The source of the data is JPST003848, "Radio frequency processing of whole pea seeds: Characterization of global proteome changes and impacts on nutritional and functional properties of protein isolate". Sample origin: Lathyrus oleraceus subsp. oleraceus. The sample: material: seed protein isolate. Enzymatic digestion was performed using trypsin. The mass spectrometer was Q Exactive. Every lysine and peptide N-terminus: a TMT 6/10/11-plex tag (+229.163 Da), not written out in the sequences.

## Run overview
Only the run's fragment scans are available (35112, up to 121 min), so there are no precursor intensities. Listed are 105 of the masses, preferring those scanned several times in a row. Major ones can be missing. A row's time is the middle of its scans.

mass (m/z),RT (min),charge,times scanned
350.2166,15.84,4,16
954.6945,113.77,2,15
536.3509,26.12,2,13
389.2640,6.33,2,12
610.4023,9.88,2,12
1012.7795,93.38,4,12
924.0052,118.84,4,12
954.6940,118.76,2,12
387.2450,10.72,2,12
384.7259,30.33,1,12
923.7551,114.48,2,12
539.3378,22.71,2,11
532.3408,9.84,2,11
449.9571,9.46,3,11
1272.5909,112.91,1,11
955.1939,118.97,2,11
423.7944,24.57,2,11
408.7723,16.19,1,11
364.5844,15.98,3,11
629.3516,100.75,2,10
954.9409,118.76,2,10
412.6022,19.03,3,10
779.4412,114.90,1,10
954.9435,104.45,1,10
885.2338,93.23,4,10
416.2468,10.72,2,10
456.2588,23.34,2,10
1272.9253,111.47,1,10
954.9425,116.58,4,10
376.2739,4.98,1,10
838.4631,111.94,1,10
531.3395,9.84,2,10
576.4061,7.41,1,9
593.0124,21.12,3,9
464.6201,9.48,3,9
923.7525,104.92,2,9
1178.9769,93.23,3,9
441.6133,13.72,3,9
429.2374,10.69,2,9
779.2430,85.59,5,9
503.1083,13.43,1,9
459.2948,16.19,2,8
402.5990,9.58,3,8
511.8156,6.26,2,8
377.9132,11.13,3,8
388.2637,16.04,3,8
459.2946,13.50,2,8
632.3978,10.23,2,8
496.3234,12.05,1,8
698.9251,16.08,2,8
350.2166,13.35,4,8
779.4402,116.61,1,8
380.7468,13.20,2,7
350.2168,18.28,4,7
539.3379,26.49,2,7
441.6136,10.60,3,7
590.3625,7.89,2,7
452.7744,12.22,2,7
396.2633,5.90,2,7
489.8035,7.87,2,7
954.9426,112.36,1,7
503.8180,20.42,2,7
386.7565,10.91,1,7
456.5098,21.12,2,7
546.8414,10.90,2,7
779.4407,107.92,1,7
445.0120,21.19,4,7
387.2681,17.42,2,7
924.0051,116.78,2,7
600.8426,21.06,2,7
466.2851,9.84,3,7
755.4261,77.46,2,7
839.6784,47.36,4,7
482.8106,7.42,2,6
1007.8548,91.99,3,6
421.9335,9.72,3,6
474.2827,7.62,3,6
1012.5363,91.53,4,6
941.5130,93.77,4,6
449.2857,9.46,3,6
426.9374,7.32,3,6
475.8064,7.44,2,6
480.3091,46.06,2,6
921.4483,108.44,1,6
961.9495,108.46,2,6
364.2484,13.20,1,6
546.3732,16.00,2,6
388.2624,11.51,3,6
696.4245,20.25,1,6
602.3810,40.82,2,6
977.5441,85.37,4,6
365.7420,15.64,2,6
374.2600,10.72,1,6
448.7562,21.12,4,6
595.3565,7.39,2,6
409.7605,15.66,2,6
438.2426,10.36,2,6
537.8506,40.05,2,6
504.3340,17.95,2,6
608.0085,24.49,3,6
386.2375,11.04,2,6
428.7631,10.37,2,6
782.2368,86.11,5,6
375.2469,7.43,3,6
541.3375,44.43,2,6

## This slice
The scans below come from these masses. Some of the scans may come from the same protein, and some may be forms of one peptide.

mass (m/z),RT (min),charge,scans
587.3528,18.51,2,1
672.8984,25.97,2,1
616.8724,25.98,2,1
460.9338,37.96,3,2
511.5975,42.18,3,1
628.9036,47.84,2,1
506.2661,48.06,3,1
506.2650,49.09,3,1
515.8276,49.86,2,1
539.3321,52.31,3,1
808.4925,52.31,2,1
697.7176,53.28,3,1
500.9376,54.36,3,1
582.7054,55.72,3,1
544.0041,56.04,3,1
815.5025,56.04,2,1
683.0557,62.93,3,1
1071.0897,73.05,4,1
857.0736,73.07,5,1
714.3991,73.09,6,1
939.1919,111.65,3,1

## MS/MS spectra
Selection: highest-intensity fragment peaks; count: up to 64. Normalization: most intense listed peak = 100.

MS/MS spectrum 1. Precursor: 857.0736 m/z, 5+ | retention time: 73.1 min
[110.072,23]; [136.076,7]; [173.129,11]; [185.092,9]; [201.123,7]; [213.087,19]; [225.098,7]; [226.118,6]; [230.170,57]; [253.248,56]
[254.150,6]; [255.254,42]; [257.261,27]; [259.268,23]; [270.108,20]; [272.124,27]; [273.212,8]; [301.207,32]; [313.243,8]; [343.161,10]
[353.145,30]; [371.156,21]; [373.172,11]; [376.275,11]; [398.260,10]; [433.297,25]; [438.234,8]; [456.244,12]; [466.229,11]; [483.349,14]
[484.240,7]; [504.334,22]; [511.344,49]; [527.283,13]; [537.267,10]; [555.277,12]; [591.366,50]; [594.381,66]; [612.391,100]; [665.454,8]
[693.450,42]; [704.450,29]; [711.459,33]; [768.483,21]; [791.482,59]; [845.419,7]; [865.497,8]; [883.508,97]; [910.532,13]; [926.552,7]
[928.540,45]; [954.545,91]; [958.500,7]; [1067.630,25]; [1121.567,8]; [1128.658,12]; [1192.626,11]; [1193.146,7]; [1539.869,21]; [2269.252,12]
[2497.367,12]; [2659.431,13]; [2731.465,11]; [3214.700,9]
Peptide call: APITVGDAIPDGTLAYLDEENKPQSVSIHSLSAGK
Confidence: confident
Protein: Glutaredoxin-dependent peroxiredoxin (KIW84_011122, A0A9D4YLS3)
Peak labels:
110.072	imm(H)
136.076	imm(Y)
173.129	internal TV-28
185.092	internal PD-28
201.123	internal TV
213.087	internal PD
225.098	internal HS
226.118	internal PQ
230.170	tag ion
270.108	internal PDG
272.124	internal VGD
273.212	a1
301.207	b1
343.161	internal VGDA
371.156	internal PDGT
373.172	internal TVGD
376.275	y1
398.260	b2
433.297	y2
483.349	a3
484.240	internal PDGTL
504.334	y3
511.344	b3
555.277	internal PDGTLA
591.366	y4
594.381	b4-18
612.391	b4
693.450	b5-18
704.450	y5
711.459	b5
768.483	b6
791.482	y6
865.497	b7-18
883.508	b7
910.532	y7-18
926.552	a8
928.540	y7
954.545	b8
1067.630	b9
1128.658	y9
1539.869	y13
2269.252	y17
2497.367	y19
2731.465	y21
3214.700	y26

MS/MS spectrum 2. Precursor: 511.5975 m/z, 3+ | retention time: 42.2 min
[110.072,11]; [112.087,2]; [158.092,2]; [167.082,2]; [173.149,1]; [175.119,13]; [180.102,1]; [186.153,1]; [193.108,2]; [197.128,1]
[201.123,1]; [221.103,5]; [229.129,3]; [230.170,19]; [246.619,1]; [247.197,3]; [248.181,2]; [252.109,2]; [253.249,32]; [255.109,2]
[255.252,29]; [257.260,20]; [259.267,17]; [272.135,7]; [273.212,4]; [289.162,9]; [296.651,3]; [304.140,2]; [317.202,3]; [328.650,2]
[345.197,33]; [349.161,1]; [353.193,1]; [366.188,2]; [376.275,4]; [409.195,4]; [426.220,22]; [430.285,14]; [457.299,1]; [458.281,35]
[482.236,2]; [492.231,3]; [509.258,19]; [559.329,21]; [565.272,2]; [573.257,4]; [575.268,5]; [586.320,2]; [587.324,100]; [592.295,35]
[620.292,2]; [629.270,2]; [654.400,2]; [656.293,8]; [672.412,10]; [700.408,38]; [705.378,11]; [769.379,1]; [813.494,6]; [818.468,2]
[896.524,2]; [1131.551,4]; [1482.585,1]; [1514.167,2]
Peptide call: DLELLM(ox)M(ox)HNR
Confidence: confident
Protein: 60S ribosomal protein L32-1 (KIW84_034707, A0A9D4XZ51)
Peak labels:
110.072	imm(H)
112.087	imm(R-17)
158.092	y1-17
175.119	y1
230.170	tag ion
252.109	internal HN
272.135	y2-17
289.162	y2
317.202	a1
345.197	b1
409.195	y3-17
426.220	y3
430.285	a2
458.281	b2
509.258	y4-64
559.329	a3
573.257	y4
587.324	b3
656.293	y5-64
672.412	a4
700.408	b4
769.379	y6-64
813.494	b5
896.524	b6-64

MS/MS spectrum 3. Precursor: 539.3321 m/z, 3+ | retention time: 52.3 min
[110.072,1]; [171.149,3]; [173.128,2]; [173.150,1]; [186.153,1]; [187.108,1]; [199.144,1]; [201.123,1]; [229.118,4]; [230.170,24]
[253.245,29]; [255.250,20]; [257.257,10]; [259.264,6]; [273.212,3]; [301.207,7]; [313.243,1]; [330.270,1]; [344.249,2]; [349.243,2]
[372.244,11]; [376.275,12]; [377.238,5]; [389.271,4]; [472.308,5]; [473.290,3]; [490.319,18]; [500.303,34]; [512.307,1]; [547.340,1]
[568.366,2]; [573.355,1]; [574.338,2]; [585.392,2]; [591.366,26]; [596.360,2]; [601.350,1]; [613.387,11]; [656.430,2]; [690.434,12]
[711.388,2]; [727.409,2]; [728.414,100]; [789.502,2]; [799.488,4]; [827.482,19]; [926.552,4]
Peptide call: AAQLDVVVTNK
Confidence: confident
Protein: a variant or close relative of 60S ribosomal protein L32-1 (KIW84_034707, A0A9D4XZ51)
Peak labels:
171.149	internal VV-28
173.128	internal VT-28
199.144	internal VV
201.123	internal VT
229.118	internal LD
230.170	tag ion
273.212	a1
301.207	b1
344.249	a2
372.244	b2
376.275	y1
472.308	a3
473.290	y2-17
490.319	y2
500.303	b3
573.355	y3-18
574.338	y3-17
585.392	a4
591.366	y3
596.360	b4-17
613.387	b4
690.434	y4
711.388	b5-17
728.414	b5
789.502	y5
799.488	a6
827.482	b6
926.552	b7

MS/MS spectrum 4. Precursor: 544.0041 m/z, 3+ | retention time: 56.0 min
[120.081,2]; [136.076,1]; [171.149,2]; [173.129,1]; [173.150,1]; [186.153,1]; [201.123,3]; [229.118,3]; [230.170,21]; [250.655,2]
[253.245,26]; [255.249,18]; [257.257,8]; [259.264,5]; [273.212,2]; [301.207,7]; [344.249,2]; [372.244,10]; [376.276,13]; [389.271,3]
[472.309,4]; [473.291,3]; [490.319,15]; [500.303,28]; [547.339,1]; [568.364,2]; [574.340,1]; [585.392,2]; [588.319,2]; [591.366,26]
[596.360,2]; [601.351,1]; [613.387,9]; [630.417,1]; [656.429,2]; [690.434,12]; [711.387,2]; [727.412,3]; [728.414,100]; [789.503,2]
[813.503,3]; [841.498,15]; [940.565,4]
Peptide call: AAQLDIVVTNK
Confidence: confident
Protein: 60S ribosomal protein L32-1 (KIW84_034707, A0A9D4XZ51)
Peak labels:
173.129	internal VT-28
201.123	internal VT
229.118	internal LD
230.170	tag ion
273.212	a1
301.207	b1
344.249	a2
372.244	b2
376.276	y1
472.309	a3
473.291	y2-17
490.319	y2
500.303	b3
574.340	y3-17
585.392	a4
591.366	y3
596.360	b4-17
613.387	b4
690.434	y4
711.387	b5-17
728.414	b5
789.503	y5
813.503	a6
841.498	b6
940.565	b7

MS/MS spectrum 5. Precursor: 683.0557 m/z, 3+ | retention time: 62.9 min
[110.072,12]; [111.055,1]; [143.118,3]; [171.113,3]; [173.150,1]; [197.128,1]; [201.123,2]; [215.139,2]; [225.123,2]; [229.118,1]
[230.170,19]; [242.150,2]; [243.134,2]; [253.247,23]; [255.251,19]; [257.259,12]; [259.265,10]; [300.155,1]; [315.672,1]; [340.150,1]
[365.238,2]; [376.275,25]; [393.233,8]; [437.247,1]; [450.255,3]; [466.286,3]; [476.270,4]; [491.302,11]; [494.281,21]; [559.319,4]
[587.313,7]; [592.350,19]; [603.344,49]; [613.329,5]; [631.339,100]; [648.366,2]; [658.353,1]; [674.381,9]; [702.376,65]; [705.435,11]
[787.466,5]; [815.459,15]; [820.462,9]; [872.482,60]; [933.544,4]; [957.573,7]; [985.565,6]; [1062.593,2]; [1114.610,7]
Peptide call: YTHALGLELDLTDK
Confidence: confident
Protein: Glutaredoxin-dependent peroxiredoxin (KIW84_011122, A0A9D4YLS3)
Peak labels:
110.072	imm(H)
143.118	internal LG-28
171.113	internal LG
197.128	internal LT-18
201.123	internal LD-28
215.139	internal LT
225.123	internal LE-18
229.118	internal LD
230.170	tag ion
242.150	internal ALG
243.134	internal LE
300.155	internal GLE
365.238	a1
376.275	y1
393.233	b1
466.286	a2
476.270	b2-18
491.302	y2
494.281	b2
592.350	y3
603.344	a3
613.329	b3-18
631.339	b3
674.381	a4
702.376	b4
705.435	y4
787.466	a5
815.459	b5
820.462	y5
872.482	b6
933.544	y6
957.573	a7
985.565	b7
1062.593	y7
1114.610	b8

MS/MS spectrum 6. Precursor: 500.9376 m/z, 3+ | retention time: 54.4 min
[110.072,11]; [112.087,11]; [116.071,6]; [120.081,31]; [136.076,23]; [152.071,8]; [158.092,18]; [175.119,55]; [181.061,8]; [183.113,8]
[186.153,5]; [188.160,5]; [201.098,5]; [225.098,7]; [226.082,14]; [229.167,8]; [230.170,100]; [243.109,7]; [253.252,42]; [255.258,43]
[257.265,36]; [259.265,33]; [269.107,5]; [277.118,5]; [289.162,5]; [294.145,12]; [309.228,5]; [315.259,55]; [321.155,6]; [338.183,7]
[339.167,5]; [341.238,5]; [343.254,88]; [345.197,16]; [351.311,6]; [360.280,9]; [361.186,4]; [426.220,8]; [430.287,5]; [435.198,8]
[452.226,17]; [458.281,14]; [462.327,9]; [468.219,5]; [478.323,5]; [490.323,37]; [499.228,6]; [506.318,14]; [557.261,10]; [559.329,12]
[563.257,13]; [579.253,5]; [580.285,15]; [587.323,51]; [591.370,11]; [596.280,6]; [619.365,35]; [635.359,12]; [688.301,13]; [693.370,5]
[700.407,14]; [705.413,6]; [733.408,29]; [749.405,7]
Against scan 2, this peptide measures about 31.98 Da lighter. Recurring here: scan 2's b1, b2, b3, b4, y1, y2 and y3.
Peptide call: DLELLMMHNR
Confidence: probable
Protein: 60S ribosomal protein L32-1 (KIW84_034707, A0A9D4XZ51)
Peak labels:
110.072	imm(H)
112.087	imm(R-17)
158.092	y1-17
175.119	y1
230.170	tag ion
289.162	y2
345.197	b1
426.220	y3
430.287	a2
458.281	b2
557.261	y4
559.329	a3
587.323	b3
688.301	y5
700.407	b4

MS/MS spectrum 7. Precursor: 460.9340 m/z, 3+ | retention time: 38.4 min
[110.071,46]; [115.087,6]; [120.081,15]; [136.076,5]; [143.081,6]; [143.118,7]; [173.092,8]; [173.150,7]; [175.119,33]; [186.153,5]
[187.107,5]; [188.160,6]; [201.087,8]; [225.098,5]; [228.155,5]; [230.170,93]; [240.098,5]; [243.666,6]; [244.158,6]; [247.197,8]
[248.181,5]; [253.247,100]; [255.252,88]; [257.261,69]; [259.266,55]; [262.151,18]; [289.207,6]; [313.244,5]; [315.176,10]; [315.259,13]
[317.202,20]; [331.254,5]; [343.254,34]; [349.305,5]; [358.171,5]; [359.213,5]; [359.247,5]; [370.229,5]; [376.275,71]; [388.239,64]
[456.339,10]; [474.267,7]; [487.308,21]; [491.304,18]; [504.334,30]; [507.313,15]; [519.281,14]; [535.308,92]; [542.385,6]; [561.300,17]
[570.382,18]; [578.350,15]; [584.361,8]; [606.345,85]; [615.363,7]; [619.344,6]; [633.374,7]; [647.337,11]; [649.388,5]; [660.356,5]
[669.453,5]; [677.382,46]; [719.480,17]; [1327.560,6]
Peptide call: SAFAAAEQK
Confidence: confident
Protein: RRM domain-containing protein (KIW84_043583, A0A9D4XFN8)
Peak labels:
120.081	imm(F)
230.170	tag ion
244.158	y2-17(2+)
289.207	a1
317.202	b1
359.247	y1-17
370.229	b2-18
376.275	y1
388.239	b2
487.308	y2-17
504.334	y2
507.313	a3
535.308	b3
578.350	a4
606.345	b4
615.363	y3-18
633.374	y3
649.388	a5
677.382	b5

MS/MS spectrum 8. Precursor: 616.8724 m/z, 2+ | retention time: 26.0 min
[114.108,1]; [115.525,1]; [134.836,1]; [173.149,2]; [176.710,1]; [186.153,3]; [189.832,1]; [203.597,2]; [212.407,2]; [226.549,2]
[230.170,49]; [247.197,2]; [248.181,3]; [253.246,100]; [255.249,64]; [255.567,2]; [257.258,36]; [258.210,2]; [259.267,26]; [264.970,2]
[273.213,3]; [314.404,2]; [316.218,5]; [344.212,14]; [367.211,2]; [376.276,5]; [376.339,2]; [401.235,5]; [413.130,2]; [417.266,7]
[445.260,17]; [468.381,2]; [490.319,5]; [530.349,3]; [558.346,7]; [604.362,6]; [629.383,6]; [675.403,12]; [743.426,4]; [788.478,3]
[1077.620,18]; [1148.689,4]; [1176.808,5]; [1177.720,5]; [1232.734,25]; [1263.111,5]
Peptide call: NTIANNK
Confidence: probable
Protein: glutamine--tRNA ligase (KIW84_066056, A0A9D4WII4)
Peak labels:
230.170	tag ion
316.218	a1
344.212	b1
376.276	y1
417.266	a2
445.260	b2
490.319	y2
530.349	a3
558.346	b3
604.362	y3
629.383	b4
675.403	y4
743.426	b5
788.478	y5
1232.734	p

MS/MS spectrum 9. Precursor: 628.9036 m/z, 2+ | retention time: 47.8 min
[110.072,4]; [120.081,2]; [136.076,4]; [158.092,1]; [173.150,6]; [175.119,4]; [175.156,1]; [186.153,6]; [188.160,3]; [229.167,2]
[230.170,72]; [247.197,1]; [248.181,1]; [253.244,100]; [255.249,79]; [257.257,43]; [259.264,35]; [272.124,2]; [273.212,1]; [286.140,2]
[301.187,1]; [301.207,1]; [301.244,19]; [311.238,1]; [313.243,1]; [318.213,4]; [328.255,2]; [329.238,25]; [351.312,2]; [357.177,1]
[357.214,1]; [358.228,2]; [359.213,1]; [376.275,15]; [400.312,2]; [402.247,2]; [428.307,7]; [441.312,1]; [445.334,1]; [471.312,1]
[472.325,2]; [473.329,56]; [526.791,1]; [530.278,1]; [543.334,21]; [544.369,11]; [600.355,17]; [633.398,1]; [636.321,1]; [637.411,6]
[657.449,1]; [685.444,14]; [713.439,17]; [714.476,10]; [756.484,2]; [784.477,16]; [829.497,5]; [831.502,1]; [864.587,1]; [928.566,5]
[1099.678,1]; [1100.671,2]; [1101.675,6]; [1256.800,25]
Peptide call: VVDGLAPK
Confidence: confident
Protein: Succinate--CoA ligase [ADP-forming] subunit beta, mitochondrial (KIW84_061735, A0A9D4W4K5)
Peak labels:
230.170	tag ion
272.124	internal VDG
286.140	internal DGL
301.244	a1
329.238	b1
357.177	internal DGLA
376.275	y1
400.312	a2
428.307	b2
473.329	y2
543.334	b3
544.369	y3
600.355	b4
657.449	y4
685.444	a5
713.439	b5
714.476	y5
756.484	a6
784.477	b6
829.497	y6
928.566	y7
1256.800	p

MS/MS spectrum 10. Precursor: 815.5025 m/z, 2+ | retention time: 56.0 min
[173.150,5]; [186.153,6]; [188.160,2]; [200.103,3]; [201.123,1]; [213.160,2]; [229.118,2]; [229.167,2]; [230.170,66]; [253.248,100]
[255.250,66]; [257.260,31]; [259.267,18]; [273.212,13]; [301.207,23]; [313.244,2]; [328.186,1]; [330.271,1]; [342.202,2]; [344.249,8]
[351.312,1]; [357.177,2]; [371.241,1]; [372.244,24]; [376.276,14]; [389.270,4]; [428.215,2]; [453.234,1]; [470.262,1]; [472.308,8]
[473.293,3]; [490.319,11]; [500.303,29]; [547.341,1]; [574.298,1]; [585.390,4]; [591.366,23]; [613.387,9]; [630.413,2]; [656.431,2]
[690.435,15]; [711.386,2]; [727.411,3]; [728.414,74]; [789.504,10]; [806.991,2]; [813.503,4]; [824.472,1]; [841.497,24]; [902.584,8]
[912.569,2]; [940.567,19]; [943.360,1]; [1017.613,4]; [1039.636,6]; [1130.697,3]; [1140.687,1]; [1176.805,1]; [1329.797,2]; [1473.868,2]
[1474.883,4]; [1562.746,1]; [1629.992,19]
Same neutral mass as scan 4, in a different charge state and at about the same time. The peaks in common include that scan's b5, b6, b7, y1, y2, y3, y4 and y5.
Peptide call: AAQLDIVVTNK
Confidence: confident
Protein: 60S ribosomal protein L32-1 (KIW84_034707, A0A9D4XZ51)
Peak labels:
200.103	internal AQ
201.123	internal VT
213.160	internal IV
229.118	internal LD
230.170	tag ion
273.212	a1
301.207	b1
328.186	internal DIV
342.202	internal LDI
344.249	a2
357.177	internal QLD
372.244	b2
376.276	y1
428.215	internal AQLD
470.262	internal QLDI
472.308	a3
473.293	y2-17
490.319	y2
500.303	b3
585.390	a4
591.366	y3
613.387	b4
690.435	y4
711.386	b5-17
728.414	b5
789.504	y5
806.991	p-17(2+)
813.503	a6
824.472	b6-17
841.497	b6
902.584	y6
912.569	a7
940.567	b7
1017.613	y7
1039.636	b8
1130.697	y8
1140.687	b9
1329.797	y10
1629.992	p

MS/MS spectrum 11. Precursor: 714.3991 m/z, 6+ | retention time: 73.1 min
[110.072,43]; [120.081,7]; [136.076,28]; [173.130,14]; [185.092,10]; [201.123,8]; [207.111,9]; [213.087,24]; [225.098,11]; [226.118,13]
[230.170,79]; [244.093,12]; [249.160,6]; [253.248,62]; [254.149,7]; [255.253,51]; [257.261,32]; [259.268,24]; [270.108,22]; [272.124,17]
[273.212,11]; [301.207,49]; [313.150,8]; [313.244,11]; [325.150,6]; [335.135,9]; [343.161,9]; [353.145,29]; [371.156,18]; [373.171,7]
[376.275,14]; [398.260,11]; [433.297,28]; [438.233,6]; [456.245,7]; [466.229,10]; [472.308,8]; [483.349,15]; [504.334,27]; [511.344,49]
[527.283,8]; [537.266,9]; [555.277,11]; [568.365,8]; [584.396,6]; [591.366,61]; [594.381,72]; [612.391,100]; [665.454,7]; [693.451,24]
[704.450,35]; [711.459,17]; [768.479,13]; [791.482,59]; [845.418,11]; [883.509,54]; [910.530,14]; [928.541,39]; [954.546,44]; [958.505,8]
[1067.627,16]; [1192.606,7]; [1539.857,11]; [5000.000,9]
The same neutral mass as scan 1, in a different charge state and at about the same time. The peaks in common include scan 1's y1, y2, y3, y4, y5, y6, y7 and y13.
Peptide call: APITVGDAIPDGTLAYLDEENKPQSVSIHSLSAGK
Confidence: probable
Protein: Glutaredoxin-dependent peroxiredoxin (KIW84_011122, A0A9D4YLS3)
Peak labels:
110.072	imm(H)
136.076	imm(Y)
173.130	internal TV-28
185.092	internal PD-28
201.123	internal TV
213.087	internal PD
225.098	internal HS
226.118	internal PQ
230.170	tag ion
244.093	internal EN
270.108	internal PDG
272.124	internal VGD
273.212	a1
301.207	b1
313.150	internal PQS
343.161	internal VGDA
371.156	internal PDGT
373.171	internal TVGD
376.275	y1
398.260	b2
433.297	y2
472.308	internal NK
483.349	a3
504.334	y3
511.344	b3
555.277	internal PDGTLA
584.396	a4
591.366	y4
594.381	b4-18
612.391	b4
693.451	b5-18
704.450	y5
711.459	b5
768.479	b6
791.482	y6
883.509	b7
910.530	y7-18
928.541	y7
954.546	b8
1067.627	b9
1539.857	y13

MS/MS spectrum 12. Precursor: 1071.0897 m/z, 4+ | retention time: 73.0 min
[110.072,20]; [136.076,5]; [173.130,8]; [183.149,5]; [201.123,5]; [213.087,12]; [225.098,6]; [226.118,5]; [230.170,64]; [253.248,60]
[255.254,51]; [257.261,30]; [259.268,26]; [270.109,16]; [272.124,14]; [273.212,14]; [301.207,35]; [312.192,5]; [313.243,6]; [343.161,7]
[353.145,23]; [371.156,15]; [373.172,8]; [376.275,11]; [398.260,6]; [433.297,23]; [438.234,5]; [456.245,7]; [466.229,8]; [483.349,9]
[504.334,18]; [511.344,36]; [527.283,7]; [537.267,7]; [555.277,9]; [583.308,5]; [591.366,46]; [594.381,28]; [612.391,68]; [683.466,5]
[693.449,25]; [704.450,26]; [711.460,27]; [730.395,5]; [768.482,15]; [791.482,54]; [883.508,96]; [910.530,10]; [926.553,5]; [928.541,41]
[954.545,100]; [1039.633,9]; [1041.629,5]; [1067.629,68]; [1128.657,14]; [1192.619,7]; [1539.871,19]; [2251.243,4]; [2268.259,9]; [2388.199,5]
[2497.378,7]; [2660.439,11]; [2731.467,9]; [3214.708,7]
Same neutral mass as scan 1, in a different charge state and at about the same time. Recurring here: scan 1's y5, y6, y7, y9, y13, y19, y21 and y26.
Peptide call: APITVGDAIPDGTLAYLDEENKPQSVSIHSLSAGK
Confidence: confident
Protein: Glutaredoxin-dependent peroxiredoxin (KIW84_011122, A0A9D4YLS3)
Peak labels:
110.072	imm(H)
136.076	imm(Y)
173.130	internal TV-28
201.123	internal TV
213.087	internal PD
225.098	internal HS
226.118	internal PQ
230.170	tag ion
270.109	internal PDG
272.124	internal VGD
273.212	a1
301.207	b1
312.192	internal PIT
343.161	internal VGDA
371.156	internal PDGT
373.172	internal TVGD
376.275	y1
398.260	b2
433.297	y2
483.349	a3
504.334	y3
511.344	b3
555.277	internal PDGTLA
583.308	internal PITVGD
591.366	y4
594.381	b4-18
612.391	b4
683.466	a5
693.449	b5-18
704.450	y5
711.460	b5
730.395	internal EENK
768.482	b6
791.482	y6
883.508	b7
910.530	y7-18
926.553	a8
928.541	y7
954.545	b8
1039.633	a9
1041.629	y8
1067.629	b9
1128.657	y9
1539.871	y13
2251.243	y17-18
2497.378	y19
2660.439	y20
2731.467	y21
3214.708	y26

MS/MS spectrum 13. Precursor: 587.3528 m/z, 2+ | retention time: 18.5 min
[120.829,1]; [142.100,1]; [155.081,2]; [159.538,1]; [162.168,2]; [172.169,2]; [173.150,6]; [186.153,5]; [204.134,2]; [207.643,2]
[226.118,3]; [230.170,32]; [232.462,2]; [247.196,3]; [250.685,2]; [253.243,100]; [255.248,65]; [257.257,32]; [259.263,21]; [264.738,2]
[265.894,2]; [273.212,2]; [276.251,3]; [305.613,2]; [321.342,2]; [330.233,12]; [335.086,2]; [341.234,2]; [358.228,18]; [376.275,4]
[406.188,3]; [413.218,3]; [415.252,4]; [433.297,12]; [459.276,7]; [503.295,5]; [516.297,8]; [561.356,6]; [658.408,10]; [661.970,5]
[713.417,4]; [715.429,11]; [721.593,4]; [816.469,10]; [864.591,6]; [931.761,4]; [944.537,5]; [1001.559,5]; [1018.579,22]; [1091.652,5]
Peptide call: QTGPQGK
Confidence: confident
Protein: Succinate--CoA ligase [ADP-forming] subunit beta, mitochondrial (KIW84_061735, A0A9D4W4K5)
Peak labels:
230.170	tag ion
330.233	a1
358.228	b1
376.275	y1
433.297	y2
459.276	b2
516.297	b3
561.356	y3
658.408	y4
715.429	y5
816.469	y6

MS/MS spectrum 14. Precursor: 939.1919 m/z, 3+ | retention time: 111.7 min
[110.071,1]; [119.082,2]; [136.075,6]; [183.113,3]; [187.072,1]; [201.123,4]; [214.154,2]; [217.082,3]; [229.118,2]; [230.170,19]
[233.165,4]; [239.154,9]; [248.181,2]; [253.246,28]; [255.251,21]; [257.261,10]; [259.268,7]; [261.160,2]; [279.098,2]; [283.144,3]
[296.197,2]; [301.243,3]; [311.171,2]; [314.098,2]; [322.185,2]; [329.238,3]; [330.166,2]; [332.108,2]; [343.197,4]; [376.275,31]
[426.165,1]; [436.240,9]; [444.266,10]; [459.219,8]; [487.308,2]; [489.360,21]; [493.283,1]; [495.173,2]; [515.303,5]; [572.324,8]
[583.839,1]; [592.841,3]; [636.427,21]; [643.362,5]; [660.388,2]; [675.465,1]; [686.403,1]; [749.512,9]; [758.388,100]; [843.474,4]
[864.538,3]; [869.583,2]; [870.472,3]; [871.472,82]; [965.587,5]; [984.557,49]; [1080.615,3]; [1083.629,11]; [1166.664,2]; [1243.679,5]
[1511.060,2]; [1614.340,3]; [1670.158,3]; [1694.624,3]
Peptide call: VDAGADLIVTQLFYDTDIFLK
Confidence: confident
Protein: Methylenetetrahydrofolate reductase (KIW84_063214, A0A9D5A4J3)
Peak labels:
136.075	imm(Y)
183.113	internal VT-18
187.072	internal DA
201.123	internal VT
217.082	internal DT
229.118	internal DL
230.170	tag ion
233.165	internal LF-28
261.160	internal LF
279.098	internal YD
301.243	a1
314.098	internal DTD-18
329.238	b1
330.166	internal TDI
332.108	internal DTD
343.197	internal TQL
376.275	y1
426.165	internal FYD
444.266	b2
487.308	a3
489.360	y2
495.173	internal YDTD
515.303	b3
572.324	b4
636.427	y3
643.362	b5
749.512	y4
758.388	b6
843.474	a7
864.538	y5
871.472	b7
965.587	y6
984.557	b8
1080.615	y7
1083.629	b9
1166.664	b10-18
1243.679	y8

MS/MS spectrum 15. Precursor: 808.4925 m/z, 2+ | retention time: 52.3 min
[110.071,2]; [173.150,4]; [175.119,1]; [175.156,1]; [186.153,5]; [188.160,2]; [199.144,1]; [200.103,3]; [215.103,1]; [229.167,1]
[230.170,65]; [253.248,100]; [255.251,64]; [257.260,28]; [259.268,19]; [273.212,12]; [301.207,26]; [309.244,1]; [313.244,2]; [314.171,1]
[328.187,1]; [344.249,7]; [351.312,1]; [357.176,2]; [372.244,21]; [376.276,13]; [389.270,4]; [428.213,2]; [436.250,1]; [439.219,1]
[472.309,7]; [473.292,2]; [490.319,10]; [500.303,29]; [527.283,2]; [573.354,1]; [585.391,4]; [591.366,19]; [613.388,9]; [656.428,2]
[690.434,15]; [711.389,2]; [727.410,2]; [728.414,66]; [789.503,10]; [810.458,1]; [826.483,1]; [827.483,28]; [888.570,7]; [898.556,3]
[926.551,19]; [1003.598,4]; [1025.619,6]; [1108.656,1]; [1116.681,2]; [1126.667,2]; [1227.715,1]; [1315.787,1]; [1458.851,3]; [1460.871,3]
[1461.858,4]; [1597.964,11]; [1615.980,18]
Same neutral mass as scan 3, at another charge and at about the same time. Recurring here: that scan's b5, b6, b7, y1, y2, y3, y4 and y5.
Peptide call: AAQLDVVVTNK
Confidence: confident
Protein: a variant or close relative of 60S ribosomal protein L32-1 (KIW84_034707, A0A9D4XZ51)
Peak labels:
199.144	internal VV
200.103	internal AQ
215.103	internal DV
230.170	tag ion
273.212	a1
301.207	b1
314.171	internal DVV
328.187	internal LDV
344.249	a2
357.176	internal QLD
372.244	b2
376.276	y1
428.213	internal AQLD
472.309	a3
473.292	y2-17
490.319	y2
500.303	b3
573.354	y3-18
585.391	a4
591.366	y3
613.388	b4
690.434	y4
711.389	b5-17
728.414	b5
789.503	y5
810.458	b6-17
827.483	b6
888.570	y6
898.556	a7
926.551	b7
1003.598	y7
1025.619	b8
1108.656	b9-18
1116.681	y8
1126.667	b9
1227.715	y9-17
1315.787	y10
1615.980	p

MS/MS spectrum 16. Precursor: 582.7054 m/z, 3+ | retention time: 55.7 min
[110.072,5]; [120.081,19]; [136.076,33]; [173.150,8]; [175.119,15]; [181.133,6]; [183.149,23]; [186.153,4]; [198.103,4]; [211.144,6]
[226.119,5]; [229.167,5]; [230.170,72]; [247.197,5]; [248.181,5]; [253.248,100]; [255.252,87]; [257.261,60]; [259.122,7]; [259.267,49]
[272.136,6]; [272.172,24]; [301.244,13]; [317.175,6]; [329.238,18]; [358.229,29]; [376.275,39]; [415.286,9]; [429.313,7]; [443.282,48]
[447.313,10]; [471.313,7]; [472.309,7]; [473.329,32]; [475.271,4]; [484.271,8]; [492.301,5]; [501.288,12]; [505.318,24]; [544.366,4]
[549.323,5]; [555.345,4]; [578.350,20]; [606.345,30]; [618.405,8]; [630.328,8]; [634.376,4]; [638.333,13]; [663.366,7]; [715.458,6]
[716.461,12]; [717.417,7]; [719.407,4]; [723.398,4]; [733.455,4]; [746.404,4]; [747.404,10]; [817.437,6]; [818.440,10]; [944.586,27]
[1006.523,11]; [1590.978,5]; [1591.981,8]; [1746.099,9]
Peptide call: EKLDALIEK
Confidence: probable
Protein: Methylenetetrahydrofolate reductase (KIW84_063214, A0A9D5A4J3)
Peak labels:
230.170	tag ion
376.275	y1
415.286	b3(2+)
505.318	y2
618.405	y3
716.461	b2
944.586	b4
1746.099	p

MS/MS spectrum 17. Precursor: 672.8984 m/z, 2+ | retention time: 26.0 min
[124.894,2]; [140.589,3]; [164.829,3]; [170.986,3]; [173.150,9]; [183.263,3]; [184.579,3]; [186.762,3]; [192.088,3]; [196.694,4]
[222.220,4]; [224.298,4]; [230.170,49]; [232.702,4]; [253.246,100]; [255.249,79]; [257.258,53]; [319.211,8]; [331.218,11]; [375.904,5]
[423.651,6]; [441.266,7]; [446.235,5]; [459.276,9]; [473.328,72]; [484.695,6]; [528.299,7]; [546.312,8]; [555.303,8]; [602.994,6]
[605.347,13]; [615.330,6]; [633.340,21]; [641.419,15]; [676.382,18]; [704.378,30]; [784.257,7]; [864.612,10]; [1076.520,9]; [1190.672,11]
Peptide call: TQSSAPAPK
Confidence: confident
Protein: Histone H2A (KIW84_057372, A0A9D4X302)
Peak labels:
230.170	tag ion
331.218	b1
441.266	b2-18
459.276	b2
473.328	y2
528.299	b3-18
546.312	b3
605.347	a4
615.330	b4-18
633.340	b4
641.419	y4
676.382	a5
704.378	b5

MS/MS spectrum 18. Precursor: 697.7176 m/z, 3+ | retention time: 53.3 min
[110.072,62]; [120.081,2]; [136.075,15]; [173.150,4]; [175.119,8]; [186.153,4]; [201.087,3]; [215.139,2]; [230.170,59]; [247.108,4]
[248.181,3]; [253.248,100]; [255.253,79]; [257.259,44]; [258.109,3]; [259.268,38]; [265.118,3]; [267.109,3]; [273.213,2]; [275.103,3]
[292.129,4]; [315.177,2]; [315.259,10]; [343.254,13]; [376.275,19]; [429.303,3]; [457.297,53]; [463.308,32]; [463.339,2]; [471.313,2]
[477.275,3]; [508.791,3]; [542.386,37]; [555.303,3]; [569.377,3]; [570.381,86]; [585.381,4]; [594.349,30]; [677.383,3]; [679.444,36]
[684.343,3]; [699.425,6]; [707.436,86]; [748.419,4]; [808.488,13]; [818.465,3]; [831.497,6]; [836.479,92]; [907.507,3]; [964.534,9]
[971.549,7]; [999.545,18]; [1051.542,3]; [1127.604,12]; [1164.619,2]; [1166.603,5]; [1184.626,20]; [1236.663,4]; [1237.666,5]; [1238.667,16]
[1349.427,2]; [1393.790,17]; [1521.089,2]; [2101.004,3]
Peptide call: LNIHEYQGAELMSK
Confidence: confident
Protein: Succinate--CoA ligase [ADP-forming] subunit beta, mitochondrial (KIW84_061735, A0A9D4W4K5)
Peak labels:
110.072	imm(H)
136.075	imm(Y)
201.087	internal AE
230.170	tag ion
258.109	internal GAE
267.109	internal HE
292.129	internal YQ
315.259	a1
343.254	b1
376.275	y1
429.303	a2
457.297	b2
463.308	y2
542.386	a3
555.303	b7-18(2+)
570.381	b3
594.349	y3
679.444	a4
684.343	b10-17(2+)
707.436	b4
808.488	a5
818.465	b5-18
836.479	b5
907.507	y6
964.534	y7
971.549	a6
999.545	b6
1127.604	b7
1184.626	b8

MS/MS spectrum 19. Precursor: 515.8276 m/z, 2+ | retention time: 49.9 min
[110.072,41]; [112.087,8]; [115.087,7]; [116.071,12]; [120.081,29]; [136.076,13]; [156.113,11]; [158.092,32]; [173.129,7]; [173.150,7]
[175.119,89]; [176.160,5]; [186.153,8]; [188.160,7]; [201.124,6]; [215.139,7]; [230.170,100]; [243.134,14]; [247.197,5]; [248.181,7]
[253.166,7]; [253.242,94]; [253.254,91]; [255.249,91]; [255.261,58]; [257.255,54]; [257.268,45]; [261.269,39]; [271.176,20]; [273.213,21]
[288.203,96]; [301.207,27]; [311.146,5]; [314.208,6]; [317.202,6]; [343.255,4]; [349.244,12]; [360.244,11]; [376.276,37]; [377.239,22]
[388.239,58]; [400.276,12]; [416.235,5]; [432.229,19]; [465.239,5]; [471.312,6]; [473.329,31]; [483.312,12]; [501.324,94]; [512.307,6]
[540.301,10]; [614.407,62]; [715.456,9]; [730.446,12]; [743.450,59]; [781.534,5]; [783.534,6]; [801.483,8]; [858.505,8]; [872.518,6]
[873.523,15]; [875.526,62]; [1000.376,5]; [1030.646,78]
Peptide call: ASILELR
Confidence: likely
Protein: glutamine--tRNA ligase (KIW84_066056, A0A9D4WII4), if the peptide is right
Peak labels:
112.087	imm(R-17)
158.092	y1-17
175.119	y1
230.170	tag ion
271.176	y2-17
273.213	a1
288.203	y2
301.207	b1
314.208	internal SIL
360.244	a2
388.239	b2
473.329	a3
483.312	b3-18
501.324	b3
614.407	b4
715.456	a5
730.446	y6
743.450	b5
1030.646	p

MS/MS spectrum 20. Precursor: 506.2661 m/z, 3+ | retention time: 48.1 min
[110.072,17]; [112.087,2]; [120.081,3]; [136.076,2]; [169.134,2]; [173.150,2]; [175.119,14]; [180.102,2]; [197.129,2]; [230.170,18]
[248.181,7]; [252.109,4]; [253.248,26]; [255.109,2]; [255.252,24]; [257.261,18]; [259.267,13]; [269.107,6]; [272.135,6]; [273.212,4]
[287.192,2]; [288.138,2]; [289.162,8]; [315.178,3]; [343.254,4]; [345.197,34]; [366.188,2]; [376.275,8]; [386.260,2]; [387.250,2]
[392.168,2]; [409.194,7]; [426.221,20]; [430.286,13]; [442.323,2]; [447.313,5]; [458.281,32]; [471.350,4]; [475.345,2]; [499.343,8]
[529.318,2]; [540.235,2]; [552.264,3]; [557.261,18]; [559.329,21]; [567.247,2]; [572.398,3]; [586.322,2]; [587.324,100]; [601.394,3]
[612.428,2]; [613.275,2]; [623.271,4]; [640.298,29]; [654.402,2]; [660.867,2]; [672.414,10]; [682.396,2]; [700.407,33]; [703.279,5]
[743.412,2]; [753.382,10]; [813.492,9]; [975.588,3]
Against scan 2, this peptide measures about 15.99 Da lighter. The peaks in common include that scan's b1, b2, b3, b4, b5, y1, y2 and y3. Moved by the same mass: that scan's y4 to 557.261.
Peptide call: DLELLM(ox)MHNR
Confidence: confident
Protein: 60S ribosomal protein L32-1 (KIW84_034707, A0A9D4XZ51)
Peak labels:
110.072	imm(H)
112.087	imm(R-17)
175.119	y1
230.170	tag ion
252.109	internal HN
269.107	internal MH
272.135	y2-17
289.162	y2
345.197	b1
392.168	internal LM(ox)M
409.194	y6(2+)
426.221	y3
430.286	a2
458.281	b2
540.235	y4-17
557.261	y4
559.329	a3
587.324	b3
640.298	y5-64
672.414	a4
682.396	b4-18
700.407	b4
753.382	y6-64
813.492	b5

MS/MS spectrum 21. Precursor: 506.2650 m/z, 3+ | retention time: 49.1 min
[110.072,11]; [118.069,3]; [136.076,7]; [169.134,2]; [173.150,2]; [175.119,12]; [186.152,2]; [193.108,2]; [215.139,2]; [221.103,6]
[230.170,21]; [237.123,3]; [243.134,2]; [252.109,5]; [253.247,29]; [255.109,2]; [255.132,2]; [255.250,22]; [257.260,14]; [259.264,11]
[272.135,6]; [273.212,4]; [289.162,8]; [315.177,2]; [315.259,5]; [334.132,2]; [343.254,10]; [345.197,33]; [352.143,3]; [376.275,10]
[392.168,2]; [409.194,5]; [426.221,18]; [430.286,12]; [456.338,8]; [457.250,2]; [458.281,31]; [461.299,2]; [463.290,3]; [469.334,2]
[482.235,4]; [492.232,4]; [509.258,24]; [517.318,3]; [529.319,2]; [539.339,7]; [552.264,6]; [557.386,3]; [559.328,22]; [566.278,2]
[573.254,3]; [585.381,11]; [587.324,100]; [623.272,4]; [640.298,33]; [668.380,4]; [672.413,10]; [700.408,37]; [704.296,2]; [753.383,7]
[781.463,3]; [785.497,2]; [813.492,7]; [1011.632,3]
Same precursor as scan 20. A modification may sit on another residue here, which would move the fragments between the two sites. The peaks in common include that scan's b2, b3, b4, b5, y1, y2, y3 and y6(2+).
Peptide call: DLELLMM(ox)HNR
Confidence: probable
Also possible: DLELLM(ox)MHNR [unlikely]
Protein: 60S ribosomal protein L32-1 (KIW84_034707, A0A9D4XZ51)
Peak labels (best match):
110.072	imm(H)
175.119	y1
215.139	internal LE-28
230.170	tag ion
243.134	internal LE
252.109	internal HN
272.135	y2-17
289.162	y2
345.197	b1
392.168	internal LMM(ox)
409.194	y6(2+)
426.221	y3
430.286	a2
458.281	b2
509.258	y4-64
559.328	a3
573.254	y4
587.324	b3
640.298	y5-64
672.413	a4
700.408	b4
704.296	y5
753.383	y6-64
785.497	a5
813.492	b5

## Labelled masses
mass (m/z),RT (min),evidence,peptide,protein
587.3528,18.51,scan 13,QTGPQGK,"Succinate--CoA ligase [ADP-forming] subunit beta, mitochondrial (A0A9D4W4K5)"
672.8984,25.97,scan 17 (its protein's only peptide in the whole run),TQSSAPAPK,Histone H2A (A0A9D4X302) (rests on one peptide)
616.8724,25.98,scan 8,NTIANNK,glutamine--tRNA ligase (A0A9D4WII4)
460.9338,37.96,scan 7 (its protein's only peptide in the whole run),SAFAAAEQK,RRM domain-containing protein (A0A9D4XFN8) (rests on one peptide)
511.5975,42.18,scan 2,DLELLM(ox)M(ox)HNR,60S ribosomal protein L32-1 (A0A9D4XZ51)
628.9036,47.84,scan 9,VVDGLAPK,"Succinate--CoA ligase [ADP-forming] subunit beta, mitochondrial (A0A9D4W4K5)"
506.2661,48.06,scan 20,DLELLM(ox)MHNR,60S ribosomal protein L32-1 (A0A9D4XZ51)
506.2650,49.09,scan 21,DLELLMM(ox)HNR (site uncertain),60S ribosomal protein L32-1 (A0A9D4XZ51)
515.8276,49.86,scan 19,ASILELR (uncertain),"glutamine--tRNA ligase (A0A9D4WII4), if the peptide is right"
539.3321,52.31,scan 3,AAQLDVVVTNK,a variant or close relative of 60S ribosomal protein L32-1 (A0A9D4XZ51)
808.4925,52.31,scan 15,AAQLDVVVTNK,a variant or close relative of 60S ribosomal protein L32-1 (A0A9D4XZ51)
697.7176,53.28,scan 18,LNIHEYQGAELMSK,"Succinate--CoA ligase [ADP-forming] subunit beta, mitochondrial (A0A9D4W4K5)"
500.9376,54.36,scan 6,DLELLMMHNR,60S ribosomal protein L32-1 (A0A9D4XZ51)
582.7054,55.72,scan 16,EKLDALIEK,Methylenetetrahydrofolate reductase (A0A9D5A4J3)
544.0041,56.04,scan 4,AAQLDIVVTNK,60S ribosomal protein L32-1 (A0A9D4XZ51)
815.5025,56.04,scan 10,AAQLDIVVTNK,60S ribosomal protein L32-1 (A0A9D4XZ51)
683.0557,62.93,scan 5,YTHALGLELDLTDK,Glutaredoxin-dependent peroxiredoxin (A0A9D4YLS3)
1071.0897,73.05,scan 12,APITVGDAIPDGTLAYLDEENKPQSVSIHSLSAGK,Glutaredoxin-dependent peroxiredoxin (A0A9D4YLS3)
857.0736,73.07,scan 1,APITVGDAIPDGTLAYLDEENKPQSVSIHSLSAGK,Glutaredoxin-dependent peroxiredoxin (A0A9D4YLS3)
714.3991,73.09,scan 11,APITVGDAIPDGTLAYLDEENKPQSVSIHSLSAGK,Glutaredoxin-dependent peroxiredoxin (A0A9D4YLS3)
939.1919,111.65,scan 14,VDAGADLIVTQLFYDTDIFLK,Methylenetetrahydrofolate reductase (A0A9D5A4J3)

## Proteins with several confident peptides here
- Scans 1, 5, 11 and 12: 2 peptides of Glutaredoxin-dependent peroxiredoxin (KIW84_011122, A0A9D4YLS3). These scans cover residues 2-36 and 108-121 of its 162 residues.
- Scans 2, 3, 4, 6, 10, 15, 20 and 21: 3 peptides of 60S ribosomal protein L32-1 (KIW84_034707, A0A9D4XZ51) or of its close relatives.
- Scans 9, 13 and 18: 3 peptides of Succinate--CoA ligase [ADP-forming] subunit beta, mitochondrial (KIW84_061735, A0A9D4W4K5). These scans cover residues 28-41, 120-126 and 198-205 of its 421 residues.
- Scans 14 and 16: 2 peptides of Methylenetetrahydrofolate reductase (KIW84_063214, A0A9D5A4J3). These scans cover residues 184-204 and 478-486 of its 595 residues.